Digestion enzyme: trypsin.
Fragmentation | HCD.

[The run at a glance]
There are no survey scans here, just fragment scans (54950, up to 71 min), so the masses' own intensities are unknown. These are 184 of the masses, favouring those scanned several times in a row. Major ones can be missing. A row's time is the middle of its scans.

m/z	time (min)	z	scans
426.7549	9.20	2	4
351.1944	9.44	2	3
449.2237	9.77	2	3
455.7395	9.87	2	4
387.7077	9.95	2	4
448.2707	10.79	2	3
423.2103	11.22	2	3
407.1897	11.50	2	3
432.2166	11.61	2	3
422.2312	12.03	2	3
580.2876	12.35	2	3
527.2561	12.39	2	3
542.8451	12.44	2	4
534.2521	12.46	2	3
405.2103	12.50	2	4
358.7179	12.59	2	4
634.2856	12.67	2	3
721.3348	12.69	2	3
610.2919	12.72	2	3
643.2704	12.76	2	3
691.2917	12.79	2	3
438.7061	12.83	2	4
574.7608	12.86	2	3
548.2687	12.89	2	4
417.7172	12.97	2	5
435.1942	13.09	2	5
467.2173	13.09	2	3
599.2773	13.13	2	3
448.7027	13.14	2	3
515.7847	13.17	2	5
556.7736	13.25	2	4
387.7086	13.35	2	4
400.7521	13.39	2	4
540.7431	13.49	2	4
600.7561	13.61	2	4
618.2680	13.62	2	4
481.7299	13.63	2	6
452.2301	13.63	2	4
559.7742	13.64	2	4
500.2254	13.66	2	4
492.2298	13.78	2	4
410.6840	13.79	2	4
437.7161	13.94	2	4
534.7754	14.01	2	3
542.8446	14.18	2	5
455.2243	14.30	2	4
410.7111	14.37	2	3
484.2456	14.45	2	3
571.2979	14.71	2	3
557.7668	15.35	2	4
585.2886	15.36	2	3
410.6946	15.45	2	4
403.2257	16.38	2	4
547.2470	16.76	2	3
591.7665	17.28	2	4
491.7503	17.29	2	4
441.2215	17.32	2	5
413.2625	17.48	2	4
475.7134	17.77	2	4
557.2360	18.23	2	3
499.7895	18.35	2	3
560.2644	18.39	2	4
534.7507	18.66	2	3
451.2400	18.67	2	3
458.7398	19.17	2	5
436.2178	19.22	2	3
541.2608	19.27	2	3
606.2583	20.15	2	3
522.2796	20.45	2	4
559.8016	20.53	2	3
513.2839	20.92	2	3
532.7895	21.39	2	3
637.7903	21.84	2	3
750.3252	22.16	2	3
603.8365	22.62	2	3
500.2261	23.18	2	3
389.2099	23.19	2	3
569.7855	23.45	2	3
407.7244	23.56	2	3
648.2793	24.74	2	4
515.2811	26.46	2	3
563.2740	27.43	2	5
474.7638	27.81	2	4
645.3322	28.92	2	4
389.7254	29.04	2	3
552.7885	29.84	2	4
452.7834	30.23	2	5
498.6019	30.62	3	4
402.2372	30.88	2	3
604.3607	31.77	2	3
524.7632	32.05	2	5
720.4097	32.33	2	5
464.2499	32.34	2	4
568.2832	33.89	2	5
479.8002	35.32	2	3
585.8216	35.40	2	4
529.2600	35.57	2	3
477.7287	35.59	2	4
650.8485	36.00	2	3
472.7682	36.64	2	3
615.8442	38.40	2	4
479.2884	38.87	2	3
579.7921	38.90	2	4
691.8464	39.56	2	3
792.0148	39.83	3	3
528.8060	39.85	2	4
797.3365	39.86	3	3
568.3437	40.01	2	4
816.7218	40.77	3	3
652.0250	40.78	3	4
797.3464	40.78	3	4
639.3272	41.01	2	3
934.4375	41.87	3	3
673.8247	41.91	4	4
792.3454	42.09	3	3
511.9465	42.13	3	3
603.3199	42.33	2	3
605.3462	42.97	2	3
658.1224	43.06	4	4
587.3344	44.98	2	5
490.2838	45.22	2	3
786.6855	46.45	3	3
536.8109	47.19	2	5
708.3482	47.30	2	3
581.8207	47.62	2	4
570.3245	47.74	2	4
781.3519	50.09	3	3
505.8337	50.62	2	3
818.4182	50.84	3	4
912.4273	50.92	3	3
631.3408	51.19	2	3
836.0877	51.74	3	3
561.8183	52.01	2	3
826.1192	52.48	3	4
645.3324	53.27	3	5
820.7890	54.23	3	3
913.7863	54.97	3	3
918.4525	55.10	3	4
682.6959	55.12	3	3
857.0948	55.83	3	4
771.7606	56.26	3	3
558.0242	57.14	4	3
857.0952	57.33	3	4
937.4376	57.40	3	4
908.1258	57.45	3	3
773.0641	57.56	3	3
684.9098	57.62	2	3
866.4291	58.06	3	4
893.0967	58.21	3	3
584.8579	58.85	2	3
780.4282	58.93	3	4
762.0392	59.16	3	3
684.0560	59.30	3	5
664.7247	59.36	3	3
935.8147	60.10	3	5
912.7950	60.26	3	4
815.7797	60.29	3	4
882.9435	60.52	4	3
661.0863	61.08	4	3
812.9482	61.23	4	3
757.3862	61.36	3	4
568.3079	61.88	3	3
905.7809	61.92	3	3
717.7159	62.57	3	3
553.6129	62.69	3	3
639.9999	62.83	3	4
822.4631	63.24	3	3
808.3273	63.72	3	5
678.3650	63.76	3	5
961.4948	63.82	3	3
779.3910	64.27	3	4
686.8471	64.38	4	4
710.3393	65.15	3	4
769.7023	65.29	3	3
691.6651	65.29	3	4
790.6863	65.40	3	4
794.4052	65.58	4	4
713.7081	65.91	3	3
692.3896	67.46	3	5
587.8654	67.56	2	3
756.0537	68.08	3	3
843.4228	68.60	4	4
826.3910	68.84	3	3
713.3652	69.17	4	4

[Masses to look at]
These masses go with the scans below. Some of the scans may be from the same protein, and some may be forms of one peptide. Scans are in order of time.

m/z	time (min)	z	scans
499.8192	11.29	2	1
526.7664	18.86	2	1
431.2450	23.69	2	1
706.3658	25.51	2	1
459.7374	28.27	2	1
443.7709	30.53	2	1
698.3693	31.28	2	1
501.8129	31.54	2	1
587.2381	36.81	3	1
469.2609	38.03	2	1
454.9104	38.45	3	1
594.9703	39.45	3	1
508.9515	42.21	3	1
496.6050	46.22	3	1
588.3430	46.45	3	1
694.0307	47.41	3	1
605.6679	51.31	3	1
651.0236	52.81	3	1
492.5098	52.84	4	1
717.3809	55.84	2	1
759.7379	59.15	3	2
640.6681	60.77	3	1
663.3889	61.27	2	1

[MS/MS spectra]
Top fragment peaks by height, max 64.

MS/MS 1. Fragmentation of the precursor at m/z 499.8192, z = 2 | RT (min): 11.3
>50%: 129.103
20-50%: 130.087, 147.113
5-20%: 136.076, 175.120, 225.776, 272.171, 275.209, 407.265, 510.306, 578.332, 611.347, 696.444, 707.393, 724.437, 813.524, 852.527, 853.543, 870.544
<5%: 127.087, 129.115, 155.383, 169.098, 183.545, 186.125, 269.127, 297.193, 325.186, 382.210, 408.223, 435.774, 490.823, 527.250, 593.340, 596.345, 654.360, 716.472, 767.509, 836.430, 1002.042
Interpretation: KGPGGITIKK
Confidence: 99%
Fragment annotation: 129.103 y1-H2O | 130.087 y1-NH3 | 147.113 y1 | 169.098 b2-NH3 | 186.125 b2 | 269.127 GPGG internal | 275.209 y2 | 325.186 PGGI internal | 407.265 y8(2+) | 435.774 y9(2+) | 490.823 precursor-H2O(2+) | 510.306 b6 | 593.340 b7-H2O | 611.347 b7 | 696.444 a8 | 716.472 y7 | 724.437 b8 | 813.524 y8 | 852.527 b9 | 870.544 y9

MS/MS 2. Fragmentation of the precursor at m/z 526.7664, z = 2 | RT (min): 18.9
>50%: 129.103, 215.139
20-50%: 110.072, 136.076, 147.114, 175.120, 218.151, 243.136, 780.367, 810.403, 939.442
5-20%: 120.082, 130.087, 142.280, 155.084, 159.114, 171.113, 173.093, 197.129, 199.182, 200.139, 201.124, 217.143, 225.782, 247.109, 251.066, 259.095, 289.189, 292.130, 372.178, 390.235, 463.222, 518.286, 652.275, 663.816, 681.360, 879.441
Interpretation: LEEYQTAKA
Confidence: 99%
From: Protein SGT1 homolog (SGT1, A0A0D3MT28)
Fragment annotation: 136.076 imm Y | 155.084 TA-H2O internal | 173.093 TA internal | 200.139 y2-H2O | 201.124 y2-NH3 | 215.139 a2 | 218.151 y2 | 243.136 b2 | 259.095 EE internal | 289.189 y3 | 292.130 YQ internal | 372.178 b3 | 390.235 y4 | 681.360 y6 | 810.403 y7 | 939.442 y8

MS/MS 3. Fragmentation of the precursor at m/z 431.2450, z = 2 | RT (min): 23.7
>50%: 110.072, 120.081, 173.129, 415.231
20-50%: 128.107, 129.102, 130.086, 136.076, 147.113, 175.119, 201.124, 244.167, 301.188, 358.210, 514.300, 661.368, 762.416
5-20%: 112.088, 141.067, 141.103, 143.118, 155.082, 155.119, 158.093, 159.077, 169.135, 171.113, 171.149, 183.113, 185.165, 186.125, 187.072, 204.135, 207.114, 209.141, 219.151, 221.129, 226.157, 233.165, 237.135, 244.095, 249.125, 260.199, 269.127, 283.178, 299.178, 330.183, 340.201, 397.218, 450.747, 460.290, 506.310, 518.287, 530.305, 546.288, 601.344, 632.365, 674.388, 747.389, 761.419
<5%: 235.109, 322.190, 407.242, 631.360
Interpretation: VTFVGGPGK
Confidence: 99%
Fragment annotation: 120.081 imm F | 129.102 y1-H2O | 130.086 y1-NH3 | 147.113 y1 | 155.082 GP internal | 173.129 a2 | 183.113 b2-H2O | 186.125 y2-H2O | 201.124 b2 | 204.135 y2 | 221.129 TF-CO internal | 249.125 TF internal | 269.127 GGPG internal | 283.178 y3-H2O | 301.188 y3 | 330.183 b3-H2O | 340.201 y4-H2O | 358.210 y4 | 415.231 y5 | 514.300 y6 | 661.368 y7 | 762.416 y8

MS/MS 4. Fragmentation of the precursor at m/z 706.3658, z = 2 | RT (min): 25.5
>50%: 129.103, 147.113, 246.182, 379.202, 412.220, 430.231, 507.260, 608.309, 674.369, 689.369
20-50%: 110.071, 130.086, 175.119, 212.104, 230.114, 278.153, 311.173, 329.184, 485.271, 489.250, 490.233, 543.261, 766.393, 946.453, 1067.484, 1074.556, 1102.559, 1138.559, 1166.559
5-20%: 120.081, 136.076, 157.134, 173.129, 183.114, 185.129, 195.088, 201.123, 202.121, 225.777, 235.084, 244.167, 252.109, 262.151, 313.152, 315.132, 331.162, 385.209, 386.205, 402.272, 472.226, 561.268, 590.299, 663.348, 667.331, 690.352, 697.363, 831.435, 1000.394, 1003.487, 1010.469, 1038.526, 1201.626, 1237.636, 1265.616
Interpretation: RYSM[Oxidation]LVEDGVVK
Confidence: 99%
Fragment annotation: 129.103 y1-H2O | 130.086 y1-NH3 | 136.076 imm Y | 147.113 y1 | 246.182 y2 | 402.272 y4 | 674.369 precursor-CH4SO(2+) | 697.363 precursor-H2O(2+) | 766.393 b6 | 831.435 b7-CH4SO | 1003.487 b9-CH4SO | 1010.469 b8 | 1067.484 b9 | 1074.556 y10-H2O | 1102.559 b10-CH4SO | 1138.559 a10 | 1166.559 b10 | 1201.626 b11-CH4SO | 1265.616 b11

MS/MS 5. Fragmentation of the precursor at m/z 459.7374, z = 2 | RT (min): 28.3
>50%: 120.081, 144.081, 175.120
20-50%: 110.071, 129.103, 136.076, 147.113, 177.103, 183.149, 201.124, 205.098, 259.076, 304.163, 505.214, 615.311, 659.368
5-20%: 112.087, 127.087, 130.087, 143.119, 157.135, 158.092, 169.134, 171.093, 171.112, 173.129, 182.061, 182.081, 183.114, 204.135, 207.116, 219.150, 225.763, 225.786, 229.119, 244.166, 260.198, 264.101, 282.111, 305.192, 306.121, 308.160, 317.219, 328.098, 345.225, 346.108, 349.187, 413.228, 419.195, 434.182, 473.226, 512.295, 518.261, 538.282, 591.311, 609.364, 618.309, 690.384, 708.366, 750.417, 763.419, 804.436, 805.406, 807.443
Interpretation: GFVPVDER
Confidence: 99%
Fragment annotation: 112.087 imm R-NH3 | 120.081 imm F | 158.092 y1-NH3 | 175.120 y1 | 177.103 a2 | 205.098 b2 | 304.163 b3 | 308.160 y5(2+) | 419.195 y3 | 518.261 y4 | 615.311 b6

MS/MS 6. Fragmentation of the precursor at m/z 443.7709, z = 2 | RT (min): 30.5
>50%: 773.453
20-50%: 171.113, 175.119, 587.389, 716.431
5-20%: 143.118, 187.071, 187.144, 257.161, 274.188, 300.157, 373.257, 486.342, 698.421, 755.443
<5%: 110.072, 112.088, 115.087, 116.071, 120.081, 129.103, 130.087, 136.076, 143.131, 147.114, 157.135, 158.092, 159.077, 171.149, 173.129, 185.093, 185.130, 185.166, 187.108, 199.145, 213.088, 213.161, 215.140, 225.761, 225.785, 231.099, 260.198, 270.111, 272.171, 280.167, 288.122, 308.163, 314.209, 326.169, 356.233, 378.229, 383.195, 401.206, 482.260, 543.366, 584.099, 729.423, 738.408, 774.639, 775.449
Interpretation: LGETLVVR
Confidence: 99%
Fragment annotation: 112.088 imm R-NH3 | 143.118 a2 | 158.092 y1-NH3 | 159.077 GE-CO internal | 171.113 b2 | 171.149 VV-CO internal | 175.119 y1 | 185.166 LV-CO internal | 187.071 GE internal | 187.144 TL-CO internal | 199.145 VV internal | 213.088 ET-H2O internal | 213.161 LV internal | 215.140 TL internal | 231.099 ET internal | 257.161 y2-NH3 | 270.111 GET-H2O internal | 274.188 y2 | 288.122 GET internal | 300.157 b3 | 314.209 TLV internal | 356.233 y3-NH3 | 373.257 y3 | 378.229 y7-H2O(2+) | 383.195 b4-H2O | 401.206 b4 | 486.342 y4 | 587.389 y5 | 698.421 y6-H2O | 716.431 y6 | 755.443 y7-H2O | 773.453 y7

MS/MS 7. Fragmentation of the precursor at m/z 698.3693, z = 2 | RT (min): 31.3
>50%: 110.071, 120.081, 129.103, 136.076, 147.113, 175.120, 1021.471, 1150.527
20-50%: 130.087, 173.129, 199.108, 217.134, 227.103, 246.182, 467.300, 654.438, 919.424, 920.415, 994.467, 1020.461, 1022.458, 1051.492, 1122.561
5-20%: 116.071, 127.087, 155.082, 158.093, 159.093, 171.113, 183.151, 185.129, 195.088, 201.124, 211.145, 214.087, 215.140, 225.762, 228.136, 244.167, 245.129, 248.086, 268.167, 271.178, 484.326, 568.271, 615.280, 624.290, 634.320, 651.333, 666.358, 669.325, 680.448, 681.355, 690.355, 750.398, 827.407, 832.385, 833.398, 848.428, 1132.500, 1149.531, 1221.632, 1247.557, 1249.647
Relative to scan 4, the neutral mass is about 15.99 Da lighter. The peaks in common include scan 4's y1 and y2. Shifted by that mass: that scan's b6 to 750.398, b8 to 994.467, b9 to 1051.492.
Interpretation: RYSMLVEDGVVK
Confidence: 99%
Fragment annotation: 129.103 y1-H2O | 130.087 y1-NH3 | 136.076 imm Y | 147.113 y1 | 246.182 y2 | 651.333 b5 | 750.398 b6 | 994.467 b8 | 1051.492 b9 | 1221.632 y11-H2O

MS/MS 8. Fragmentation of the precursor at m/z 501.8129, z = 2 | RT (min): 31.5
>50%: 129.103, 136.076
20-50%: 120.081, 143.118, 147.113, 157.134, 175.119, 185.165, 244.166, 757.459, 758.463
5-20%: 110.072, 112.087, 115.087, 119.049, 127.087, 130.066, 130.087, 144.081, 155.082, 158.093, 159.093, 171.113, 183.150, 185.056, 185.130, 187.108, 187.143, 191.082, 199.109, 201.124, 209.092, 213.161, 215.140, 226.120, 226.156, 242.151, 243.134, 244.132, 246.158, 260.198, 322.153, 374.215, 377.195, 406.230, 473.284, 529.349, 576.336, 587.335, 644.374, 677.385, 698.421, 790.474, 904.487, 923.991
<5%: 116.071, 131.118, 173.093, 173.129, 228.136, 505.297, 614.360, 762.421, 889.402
Interpretation: VLLTAVASTK
Confidence: 90%
Fragment annotation: 129.103 y1-H2O | 130.087 y1-NH3 | 147.113 y1 | 185.165 a2 | 213.161 b2 | 406.230 y4 | 505.297 y5 | 576.336 y6 | 677.385 y7 | 790.474 y8

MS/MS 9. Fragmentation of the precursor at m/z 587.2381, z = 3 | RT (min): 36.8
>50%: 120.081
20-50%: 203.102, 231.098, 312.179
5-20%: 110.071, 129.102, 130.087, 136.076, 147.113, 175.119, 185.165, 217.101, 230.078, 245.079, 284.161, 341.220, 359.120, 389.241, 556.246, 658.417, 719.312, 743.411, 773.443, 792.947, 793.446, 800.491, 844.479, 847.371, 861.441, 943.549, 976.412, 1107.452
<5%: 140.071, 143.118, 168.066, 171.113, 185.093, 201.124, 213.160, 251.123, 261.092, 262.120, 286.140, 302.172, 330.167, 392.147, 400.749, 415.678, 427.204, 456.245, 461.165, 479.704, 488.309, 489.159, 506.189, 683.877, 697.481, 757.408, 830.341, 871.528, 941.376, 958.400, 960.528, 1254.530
Interpretation: FNDEFMEQYEDHR
Confidence: 99%
Fragment annotation: 110.071 imm H | 120.081 imm F | 136.076 imm Y | 175.119 y1 | 230.078 ND internal | 245.079 DE internal | 261.092 ME internal | 262.120 b2 | 312.179 y2 | 359.120 NDE internal | 392.147 DEF internal | 415.678 y6-NH3(2+) | 427.204 y3 | 479.704 y7-H2O(2+) | 489.159 b4-NH3 | 506.189 b4 | 556.246 y4 | 719.312 y5 | 830.341 y6-NH3 | 847.371 y6 | 958.400 y7-H2O | 976.412 y7 | 1107.452 y8 | 1254.530 y9
Probably mixed in: TEVADGLVLEK (2+), giving 147.113 y1 | 231.098 b2 | 330.167 b3 | 389.241 y3 | 488.309 y4 | 658.417 y6 | 773.443 y7 | 844.479 y8 | 943.549 y9

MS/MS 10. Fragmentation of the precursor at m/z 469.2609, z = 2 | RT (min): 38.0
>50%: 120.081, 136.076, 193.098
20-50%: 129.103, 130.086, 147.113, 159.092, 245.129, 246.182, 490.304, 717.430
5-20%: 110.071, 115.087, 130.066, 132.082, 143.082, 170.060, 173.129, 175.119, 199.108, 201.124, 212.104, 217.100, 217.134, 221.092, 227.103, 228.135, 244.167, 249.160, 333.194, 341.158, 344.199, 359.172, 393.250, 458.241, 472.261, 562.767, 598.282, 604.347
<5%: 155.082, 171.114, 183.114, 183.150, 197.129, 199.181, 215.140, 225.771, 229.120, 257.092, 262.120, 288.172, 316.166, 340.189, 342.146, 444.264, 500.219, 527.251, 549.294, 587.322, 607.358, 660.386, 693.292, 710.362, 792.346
Interpretation: GYINPFVK
Confidence: 99%
Fragment annotation: 120.081 imm F | 129.103 y1-H2O | 130.086 y1-NH3 | 136.076 imm Y | 147.113 y1 | 193.098 a2 | 212.104 NP internal | 217.134 PF-CO internal | 221.092 b2 | 228.135 IN internal | 245.129 PF internal | 246.182 y2 | 316.166 b3-H2O | 344.199 PFV internal | 359.172 NPF internal | 393.250 y3 | 458.241 NPFV internal | 490.304 y4 | 587.322 y5-NH3 | 604.347 y5 | 717.430 y6

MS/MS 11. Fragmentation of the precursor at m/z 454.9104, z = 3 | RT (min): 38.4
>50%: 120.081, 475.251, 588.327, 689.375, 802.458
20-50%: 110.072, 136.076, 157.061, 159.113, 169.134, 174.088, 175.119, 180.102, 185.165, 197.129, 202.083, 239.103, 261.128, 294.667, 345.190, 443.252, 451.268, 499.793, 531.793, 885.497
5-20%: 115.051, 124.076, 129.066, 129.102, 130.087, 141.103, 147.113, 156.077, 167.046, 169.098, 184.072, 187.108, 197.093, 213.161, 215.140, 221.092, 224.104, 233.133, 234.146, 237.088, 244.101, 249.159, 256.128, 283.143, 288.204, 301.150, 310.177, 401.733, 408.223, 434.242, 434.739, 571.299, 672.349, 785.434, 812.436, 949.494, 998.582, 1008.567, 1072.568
Interpretation: NSVLM[Oxidation]ITHYLR
Confidence: 99%
Fragment annotation: 110.072 imm H | 136.076 imm Y | 159.113 SV-CO internal | 169.098 SV-H2O internal | 174.088 a2 | 175.119 y1 | 184.072 b2-H2O | 185.165 VL-CO internal | 187.108 SV internal | 197.129 IT-H2O internal | 202.083 b2 | 213.161 VL internal | 215.140 IT internal | 233.133 LM[Oxidation]-CO internal | 261.128 LM[Oxidation] internal | 283.143 b3-H2O | 288.204 y2 | 294.667 y4(2+) | 301.150 b3 | 345.190 y5(2+) | 401.733 y6(2+) | 434.242 y3-NH3 | 443.252 y7-CH4SO(2+) | 451.268 y3 | 475.251 y7(2+) | 499.793 y8-CH4SO(2+) | 531.793 y8(2+) | 571.299 y4-NH3 | 588.327 y4 | 672.349 y5-NH3 | 689.375 y5 | 785.434 y6-NH3 | 802.458 y6 | 885.497 y7-CH4SO | 949.494 y7 | 998.582 y8-CH4SO

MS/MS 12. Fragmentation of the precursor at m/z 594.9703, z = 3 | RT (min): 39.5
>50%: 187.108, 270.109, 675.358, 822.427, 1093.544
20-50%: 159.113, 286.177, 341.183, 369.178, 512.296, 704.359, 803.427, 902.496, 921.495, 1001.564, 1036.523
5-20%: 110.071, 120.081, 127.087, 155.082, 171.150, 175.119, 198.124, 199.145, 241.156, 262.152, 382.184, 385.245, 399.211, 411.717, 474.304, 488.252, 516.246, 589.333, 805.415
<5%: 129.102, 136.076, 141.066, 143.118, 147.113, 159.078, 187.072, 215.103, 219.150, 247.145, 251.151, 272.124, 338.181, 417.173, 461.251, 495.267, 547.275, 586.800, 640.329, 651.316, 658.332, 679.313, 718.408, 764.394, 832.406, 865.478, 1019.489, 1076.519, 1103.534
Interpretation: GREAYLGDVFYLHSR
Confidence: 99%
Fragment annotation: 110.071 imm H | 120.081 imm F | 136.076 imm Y | 175.119 y1 | 187.108 DV-CO internal | 215.103 DV internal | 219.150 VF-CO internal | 247.145 VF internal | 251.151 LH internal | 262.152 y2 | 272.124 GDV internal | 338.181 y5(2+) | 382.184 y3-NH3 | 399.211 y3 | 411.717 y6(2+) | 461.251 y7(2+) | 495.267 y4-NH3 | 512.296 y4 | 547.275 y9(2+) | 658.332 y5-NH3 | 675.358 y5 | 822.427 y6 | 921.495 y7 | 1019.489 y8-NH3 | 1036.523 y8 | 1076.519 y9-NH3 | 1093.544 y9

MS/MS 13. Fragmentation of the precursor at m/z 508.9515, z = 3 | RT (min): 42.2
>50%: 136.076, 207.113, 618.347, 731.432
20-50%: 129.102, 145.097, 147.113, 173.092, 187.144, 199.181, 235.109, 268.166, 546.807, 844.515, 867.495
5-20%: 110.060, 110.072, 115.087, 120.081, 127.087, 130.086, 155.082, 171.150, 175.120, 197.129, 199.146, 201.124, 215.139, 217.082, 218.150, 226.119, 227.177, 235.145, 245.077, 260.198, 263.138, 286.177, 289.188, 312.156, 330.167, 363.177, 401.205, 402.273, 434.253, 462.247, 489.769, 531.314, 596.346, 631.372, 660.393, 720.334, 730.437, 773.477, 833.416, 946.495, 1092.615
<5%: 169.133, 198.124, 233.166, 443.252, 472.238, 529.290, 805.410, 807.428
Interpretation: AYVVPQHVEELLK
Confidence: 99%
Fragment annotation: 110.072 imm H | 129.102 y1-H2O | 130.086 y1-NH3 | 136.076 imm Y | 147.113 y1 | 187.144 y3(2+) | 207.113 a2 | 235.109 b2 | 260.198 y2 | 363.177 PQH internal | 434.253 y7(2+) | 462.247 VPQH internal | 489.769 y8-NH3(2+) | 546.807 y9(2+) | 596.346 y10(2+) | 631.372 y5 | 720.334 PQHVEE internal | 730.437 y6 | 867.495 y7 | 1092.615 y9
Probably mixed in: ATLLSELAAK (2+), giving 173.092 b2 | 218.150 y2 | 286.177 b3 | 289.188 y3 | 402.273 y4 | 531.314 y5 | 618.347 y6 | 731.432 y7 | 844.515 y8

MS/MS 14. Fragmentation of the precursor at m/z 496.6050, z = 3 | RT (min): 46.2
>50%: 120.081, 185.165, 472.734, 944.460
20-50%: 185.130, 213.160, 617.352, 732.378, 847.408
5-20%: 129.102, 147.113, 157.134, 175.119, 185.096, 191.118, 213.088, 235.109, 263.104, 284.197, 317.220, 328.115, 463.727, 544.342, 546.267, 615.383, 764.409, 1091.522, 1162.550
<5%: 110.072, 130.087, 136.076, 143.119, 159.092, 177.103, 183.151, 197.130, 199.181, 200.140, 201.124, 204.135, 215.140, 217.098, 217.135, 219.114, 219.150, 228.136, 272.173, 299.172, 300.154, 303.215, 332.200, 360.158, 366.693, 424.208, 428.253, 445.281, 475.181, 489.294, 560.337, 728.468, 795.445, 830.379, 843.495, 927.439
Interpretation: IVIAFPDDGAWKR
Confidence: 99%
Fragment annotation: 120.081 imm F | 157.134 IA-CO internal | 159.092 imm W | 175.119 y1 | 185.130 IA internal | 185.165 a2 | 191.118 AF-CO internal | 213.088 PD internal | 213.160 b2 | 219.114 AF internal | 284.197 VIA internal | 303.215 y2 | 328.115 PDD internal | 332.200 IAF internal | 360.158 FPD internal | 366.693 y6(2+) | 424.208 y7(2+) | 463.727 y8-H2O(2+) | 472.734 y8(2+) | 475.181 FPDD internal | 489.294 y3 | 546.267 y9(2+) | 617.352 y5 | 732.378 y6 | 830.379 y7-NH3 | 847.408 y7 | 927.439 y8-NH3 | 944.460 y8 | 1091.522 y9
Probably mixed in: FDLAVQLGK (2+), giving 147.113 y1 | 204.135 y2 | 263.104 b2 | 317.220 y3 | 445.281 y4 | 544.342 y5 | 615.383 y6 | 728.468 y7 | 843.495 y8

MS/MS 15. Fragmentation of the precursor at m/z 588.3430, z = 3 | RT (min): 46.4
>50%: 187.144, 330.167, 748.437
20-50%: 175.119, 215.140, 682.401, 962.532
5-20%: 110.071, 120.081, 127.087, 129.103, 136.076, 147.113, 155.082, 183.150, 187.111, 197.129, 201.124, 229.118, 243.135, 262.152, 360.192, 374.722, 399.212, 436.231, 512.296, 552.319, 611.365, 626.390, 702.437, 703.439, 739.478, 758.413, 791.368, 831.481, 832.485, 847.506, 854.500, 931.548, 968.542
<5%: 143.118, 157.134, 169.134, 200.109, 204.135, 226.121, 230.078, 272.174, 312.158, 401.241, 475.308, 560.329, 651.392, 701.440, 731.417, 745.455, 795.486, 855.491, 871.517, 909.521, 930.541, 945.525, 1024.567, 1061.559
Interpretation: KGDVLLIDNLAVLHSR
Confidence: 99%
Fragment annotation: 110.071 imm H | 175.119 y1 | 200.109 y3(2+) | 262.152 y2 | 399.212 y3 | 512.296 y4 | 611.365 y5 | 626.390 b6 | 682.401 y6 | 739.478 b7 | 795.486 y7 | 854.500 b8 | 909.521 y8 | 968.542 b9
Probably mixed in: TLDVPVYITR (2+), giving 215.140 b2 | 330.167 b3 | 552.319 y4 | 748.437 y6 | 847.506 y7 | 962.532 y8

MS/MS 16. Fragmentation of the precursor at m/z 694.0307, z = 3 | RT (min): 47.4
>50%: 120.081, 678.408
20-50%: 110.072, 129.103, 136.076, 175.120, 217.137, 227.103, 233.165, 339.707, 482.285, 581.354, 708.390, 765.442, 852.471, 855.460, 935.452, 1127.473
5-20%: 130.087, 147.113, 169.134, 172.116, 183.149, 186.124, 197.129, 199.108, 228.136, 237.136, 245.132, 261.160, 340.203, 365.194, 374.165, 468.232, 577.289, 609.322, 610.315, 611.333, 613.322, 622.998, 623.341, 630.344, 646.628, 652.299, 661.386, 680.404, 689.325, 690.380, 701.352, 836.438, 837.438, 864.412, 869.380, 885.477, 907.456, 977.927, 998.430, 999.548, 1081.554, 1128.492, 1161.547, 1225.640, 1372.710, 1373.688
Interpretation: MLVQHVFPEFSSPVGHLR
Confidence: 99%
Fragment annotation: 110.072 imm H | 120.081 imm F | 169.134 PV-CO internal | 175.120 y1 | 197.129 PV internal | 199.108 PE-CO internal | 217.137 a2 | 227.103 PE internal | 228.136 VQ internal | 237.136 HV internal | 245.132 b2 | 339.707 y6(2+) | 365.194 VQH internal | 482.285 y4 | 581.354 y5 | 609.322 b5 | 613.322 y11(2+) | 661.386 y6-NH3 | 678.408 y6 | 690.380 b6-H2O | 708.390 b6 | 765.442 y7 | 852.471 y8 | 855.460 b7 | 999.548 y9 | 1081.554 b9 | 1225.640 y11 | 1372.710 y12

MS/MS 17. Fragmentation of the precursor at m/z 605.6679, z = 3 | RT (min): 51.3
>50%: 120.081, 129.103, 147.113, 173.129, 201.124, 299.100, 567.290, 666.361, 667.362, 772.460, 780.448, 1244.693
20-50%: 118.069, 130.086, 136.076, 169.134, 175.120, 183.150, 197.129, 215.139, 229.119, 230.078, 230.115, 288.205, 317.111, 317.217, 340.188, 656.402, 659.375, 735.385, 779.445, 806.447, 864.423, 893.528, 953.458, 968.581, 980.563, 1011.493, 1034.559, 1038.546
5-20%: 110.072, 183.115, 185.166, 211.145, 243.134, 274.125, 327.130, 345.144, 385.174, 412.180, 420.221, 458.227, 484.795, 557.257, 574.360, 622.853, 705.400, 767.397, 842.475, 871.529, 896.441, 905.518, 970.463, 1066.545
Interpretation: IDTQLPIEVTMGELKK
Confidence: 99%
Fragment annotation: 129.103 y1-H2O | 130.086 y1-NH3 | 147.113 y1 | 201.124 a2 | 229.119 b2 | 458.227 b4 | 574.360 y5 | 622.853 y11(2+) | 705.400 y6 | 806.447 y7 | 905.518 y8 | 1034.559 y9 | 1244.693 y11
Probably mixed in: DNSLLVFSTGR (2+), giving 175.120 y1 | 230.078 b2 | 317.111 b3 | 420.221 y4 | 567.290 y5 | 666.361 y6 | 779.445 y7

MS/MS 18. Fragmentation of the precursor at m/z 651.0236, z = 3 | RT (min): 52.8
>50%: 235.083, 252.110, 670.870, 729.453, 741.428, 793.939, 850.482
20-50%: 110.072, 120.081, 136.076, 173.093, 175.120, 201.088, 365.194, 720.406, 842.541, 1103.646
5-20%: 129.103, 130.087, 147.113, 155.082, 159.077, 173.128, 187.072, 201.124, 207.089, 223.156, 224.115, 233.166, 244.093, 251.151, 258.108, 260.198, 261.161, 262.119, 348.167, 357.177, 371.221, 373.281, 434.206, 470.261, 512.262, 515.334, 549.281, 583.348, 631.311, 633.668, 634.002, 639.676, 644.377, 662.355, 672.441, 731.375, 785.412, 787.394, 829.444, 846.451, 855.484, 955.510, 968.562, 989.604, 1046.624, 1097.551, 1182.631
Interpretation: no confident match

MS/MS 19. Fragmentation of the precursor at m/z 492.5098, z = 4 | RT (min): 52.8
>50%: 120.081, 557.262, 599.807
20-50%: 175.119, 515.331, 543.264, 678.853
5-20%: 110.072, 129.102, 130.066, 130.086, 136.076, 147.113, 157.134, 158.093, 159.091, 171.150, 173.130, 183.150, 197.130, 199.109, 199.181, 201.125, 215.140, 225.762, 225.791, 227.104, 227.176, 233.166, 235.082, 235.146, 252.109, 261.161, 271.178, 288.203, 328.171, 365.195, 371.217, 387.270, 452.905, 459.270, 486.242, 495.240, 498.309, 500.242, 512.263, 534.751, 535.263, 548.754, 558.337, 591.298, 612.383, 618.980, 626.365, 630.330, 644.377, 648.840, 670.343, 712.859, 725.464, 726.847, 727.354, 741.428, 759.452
Interpretation: no confident match

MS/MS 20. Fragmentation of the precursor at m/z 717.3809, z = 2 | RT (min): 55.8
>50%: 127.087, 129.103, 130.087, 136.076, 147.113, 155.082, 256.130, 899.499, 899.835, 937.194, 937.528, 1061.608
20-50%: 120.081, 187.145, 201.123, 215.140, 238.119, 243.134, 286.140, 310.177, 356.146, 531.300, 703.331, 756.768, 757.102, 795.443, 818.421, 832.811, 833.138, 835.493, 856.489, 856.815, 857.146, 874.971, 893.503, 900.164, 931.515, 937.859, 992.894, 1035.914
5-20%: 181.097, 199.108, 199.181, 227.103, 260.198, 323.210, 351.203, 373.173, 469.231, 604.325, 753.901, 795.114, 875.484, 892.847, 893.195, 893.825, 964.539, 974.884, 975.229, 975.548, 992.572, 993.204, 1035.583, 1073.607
Interpretation: GDISPEELYAVIK
Confidence: 99%
Fragment annotation: 129.103 y1-H2O | 130.087 y1-NH3 | 136.076 imm Y | 147.113 y1 | 260.198 y2 | 286.140 b3 | 356.146 PEE internal | 373.173 b4 | 469.231 PEEL internal | 531.300 y9(2+) | 703.331 PEELYA internal | 835.493 y7 | 964.539 y8

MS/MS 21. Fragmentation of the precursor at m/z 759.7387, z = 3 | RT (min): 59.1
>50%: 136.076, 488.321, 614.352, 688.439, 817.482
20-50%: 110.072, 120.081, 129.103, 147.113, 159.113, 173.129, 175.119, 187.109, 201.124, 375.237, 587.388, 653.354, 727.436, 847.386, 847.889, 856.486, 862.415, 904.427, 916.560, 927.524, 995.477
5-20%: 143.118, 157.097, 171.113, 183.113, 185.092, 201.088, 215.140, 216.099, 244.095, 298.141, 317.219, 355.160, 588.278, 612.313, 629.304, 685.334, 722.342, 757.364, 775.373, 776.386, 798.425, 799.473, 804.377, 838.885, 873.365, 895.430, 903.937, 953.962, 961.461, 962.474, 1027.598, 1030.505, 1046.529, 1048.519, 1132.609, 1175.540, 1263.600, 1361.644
Interpretation: VSPTYHLYSPSEVETVISRL
Confidence: 90%
Fragment annotation: 110.072 imm H | 136.076 imm Y | 159.113 a2 | 187.109 b2 | 375.237 y3 | 488.321 y4 | 587.388 y5 | 612.313 PTYHL internal | 685.334 b6 | 688.439 y6 | 798.425 b7 | 799.473 y7-H2O | 817.482 y7 | 895.430 b16(2+) | 916.560 y8 | 1027.598 y9-H2O | 1030.505 b9-H2O | 1048.519 b9 | 1132.609 y10 | 1361.644 b12

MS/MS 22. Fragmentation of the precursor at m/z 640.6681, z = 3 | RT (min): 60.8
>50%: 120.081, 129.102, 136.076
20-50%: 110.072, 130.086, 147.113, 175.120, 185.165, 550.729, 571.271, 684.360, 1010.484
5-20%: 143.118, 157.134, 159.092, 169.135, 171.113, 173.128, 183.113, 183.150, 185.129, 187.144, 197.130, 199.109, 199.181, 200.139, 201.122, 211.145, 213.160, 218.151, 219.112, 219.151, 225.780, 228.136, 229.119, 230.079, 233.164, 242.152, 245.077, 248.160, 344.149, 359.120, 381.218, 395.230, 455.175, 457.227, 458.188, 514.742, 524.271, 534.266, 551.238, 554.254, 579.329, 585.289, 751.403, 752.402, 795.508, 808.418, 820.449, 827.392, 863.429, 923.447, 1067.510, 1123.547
Interpretation: INDEVLLLSDGNLEFTK
Confidence: 99%
Fragment annotation: 120.081 imm F | 129.102 y1-H2O | 130.086 y1-NH3 | 147.113 y1 | 200.139 a2 | 228.136 b2 | 248.160 y2 | 359.120 NDE internal | 395.230 y3 | 455.175 b4-NH3 | 457.227 DEVL internal | 458.188 NDEV internal | 524.271 y4 | 554.254 b5-NH3 | 571.271 b5 | 684.360 b6 | 751.403 y6 | 808.418 y7 | 923.447 y8 | 1010.484 y9 | 1123.547 y10

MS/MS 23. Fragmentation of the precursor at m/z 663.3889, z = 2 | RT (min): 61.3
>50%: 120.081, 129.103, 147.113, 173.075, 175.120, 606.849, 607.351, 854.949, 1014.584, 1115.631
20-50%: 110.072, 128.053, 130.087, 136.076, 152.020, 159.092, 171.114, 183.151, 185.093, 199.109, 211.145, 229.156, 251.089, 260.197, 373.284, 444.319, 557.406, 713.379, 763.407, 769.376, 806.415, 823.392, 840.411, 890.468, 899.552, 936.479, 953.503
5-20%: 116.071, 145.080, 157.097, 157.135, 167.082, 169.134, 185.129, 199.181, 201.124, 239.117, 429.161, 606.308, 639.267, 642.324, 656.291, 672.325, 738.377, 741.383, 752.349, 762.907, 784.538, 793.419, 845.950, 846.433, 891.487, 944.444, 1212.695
Interpretation: LPTDDNLLALIK
Confidence: 99%
Fragment annotation: 129.103 y1-H2O | 130.087 y1-NH3 | 147.113 y1 | 183.151 a2 | 211.145 b2 | 260.197 y2 | 373.284 y3 | 429.161 PTDD internal | 444.319 y4 | 557.406 y5 | 606.849 y11(2+) | 607.351 y11(2+)+i | 639.267 b6-NH3 | 656.291 b6 | 741.383 a7 | 752.349 b7-NH3 | 769.376 b7 | 784.538 y7 | 899.552 y8 | 936.479 b9-NH3 | 953.503 b9 | 1014.584 y9 | 1115.631 y10 | 1212.695 y11

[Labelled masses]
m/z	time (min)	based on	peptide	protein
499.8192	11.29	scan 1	KGPGGITIKK	-
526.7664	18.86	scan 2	LEEYQTAKA	SGT1
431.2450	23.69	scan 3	VTFVGGPGK	-
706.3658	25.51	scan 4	RYSM[Oxidation]LVEDGVVK	-
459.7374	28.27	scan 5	GFVPVDER	-
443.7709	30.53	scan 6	LGETLVVR	-
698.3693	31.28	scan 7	RYSMLVEDGVVK	-
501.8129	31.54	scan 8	VLLTAVASTK	-
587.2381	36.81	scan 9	FNDEFMEQYEDHR	-
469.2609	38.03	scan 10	GYINPFVK	-
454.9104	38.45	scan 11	NSVLM[Oxidation]ITHYLR	-
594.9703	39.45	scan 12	GREAYLGDVFYLHSR	-
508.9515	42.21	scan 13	AYVVPQHVEELLK	-
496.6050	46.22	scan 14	IVIAFPDDGAWKR	-
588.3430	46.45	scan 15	KGDVLLIDNLAVLHSR	-
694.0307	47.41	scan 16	MLVQHVFPEFSSPVGHLR	-
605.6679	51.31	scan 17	IDTQLPIEVTMGELKK	-
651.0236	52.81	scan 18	unknown	-
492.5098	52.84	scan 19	unknown	-
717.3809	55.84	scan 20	GDISPEELYAVIK	-
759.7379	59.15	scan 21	VSPTYHLYSPSEVETVISRL	-
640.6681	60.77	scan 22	INDEVLLLSDGNLEFTK	-
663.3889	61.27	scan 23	LPTDDNLLALIK	-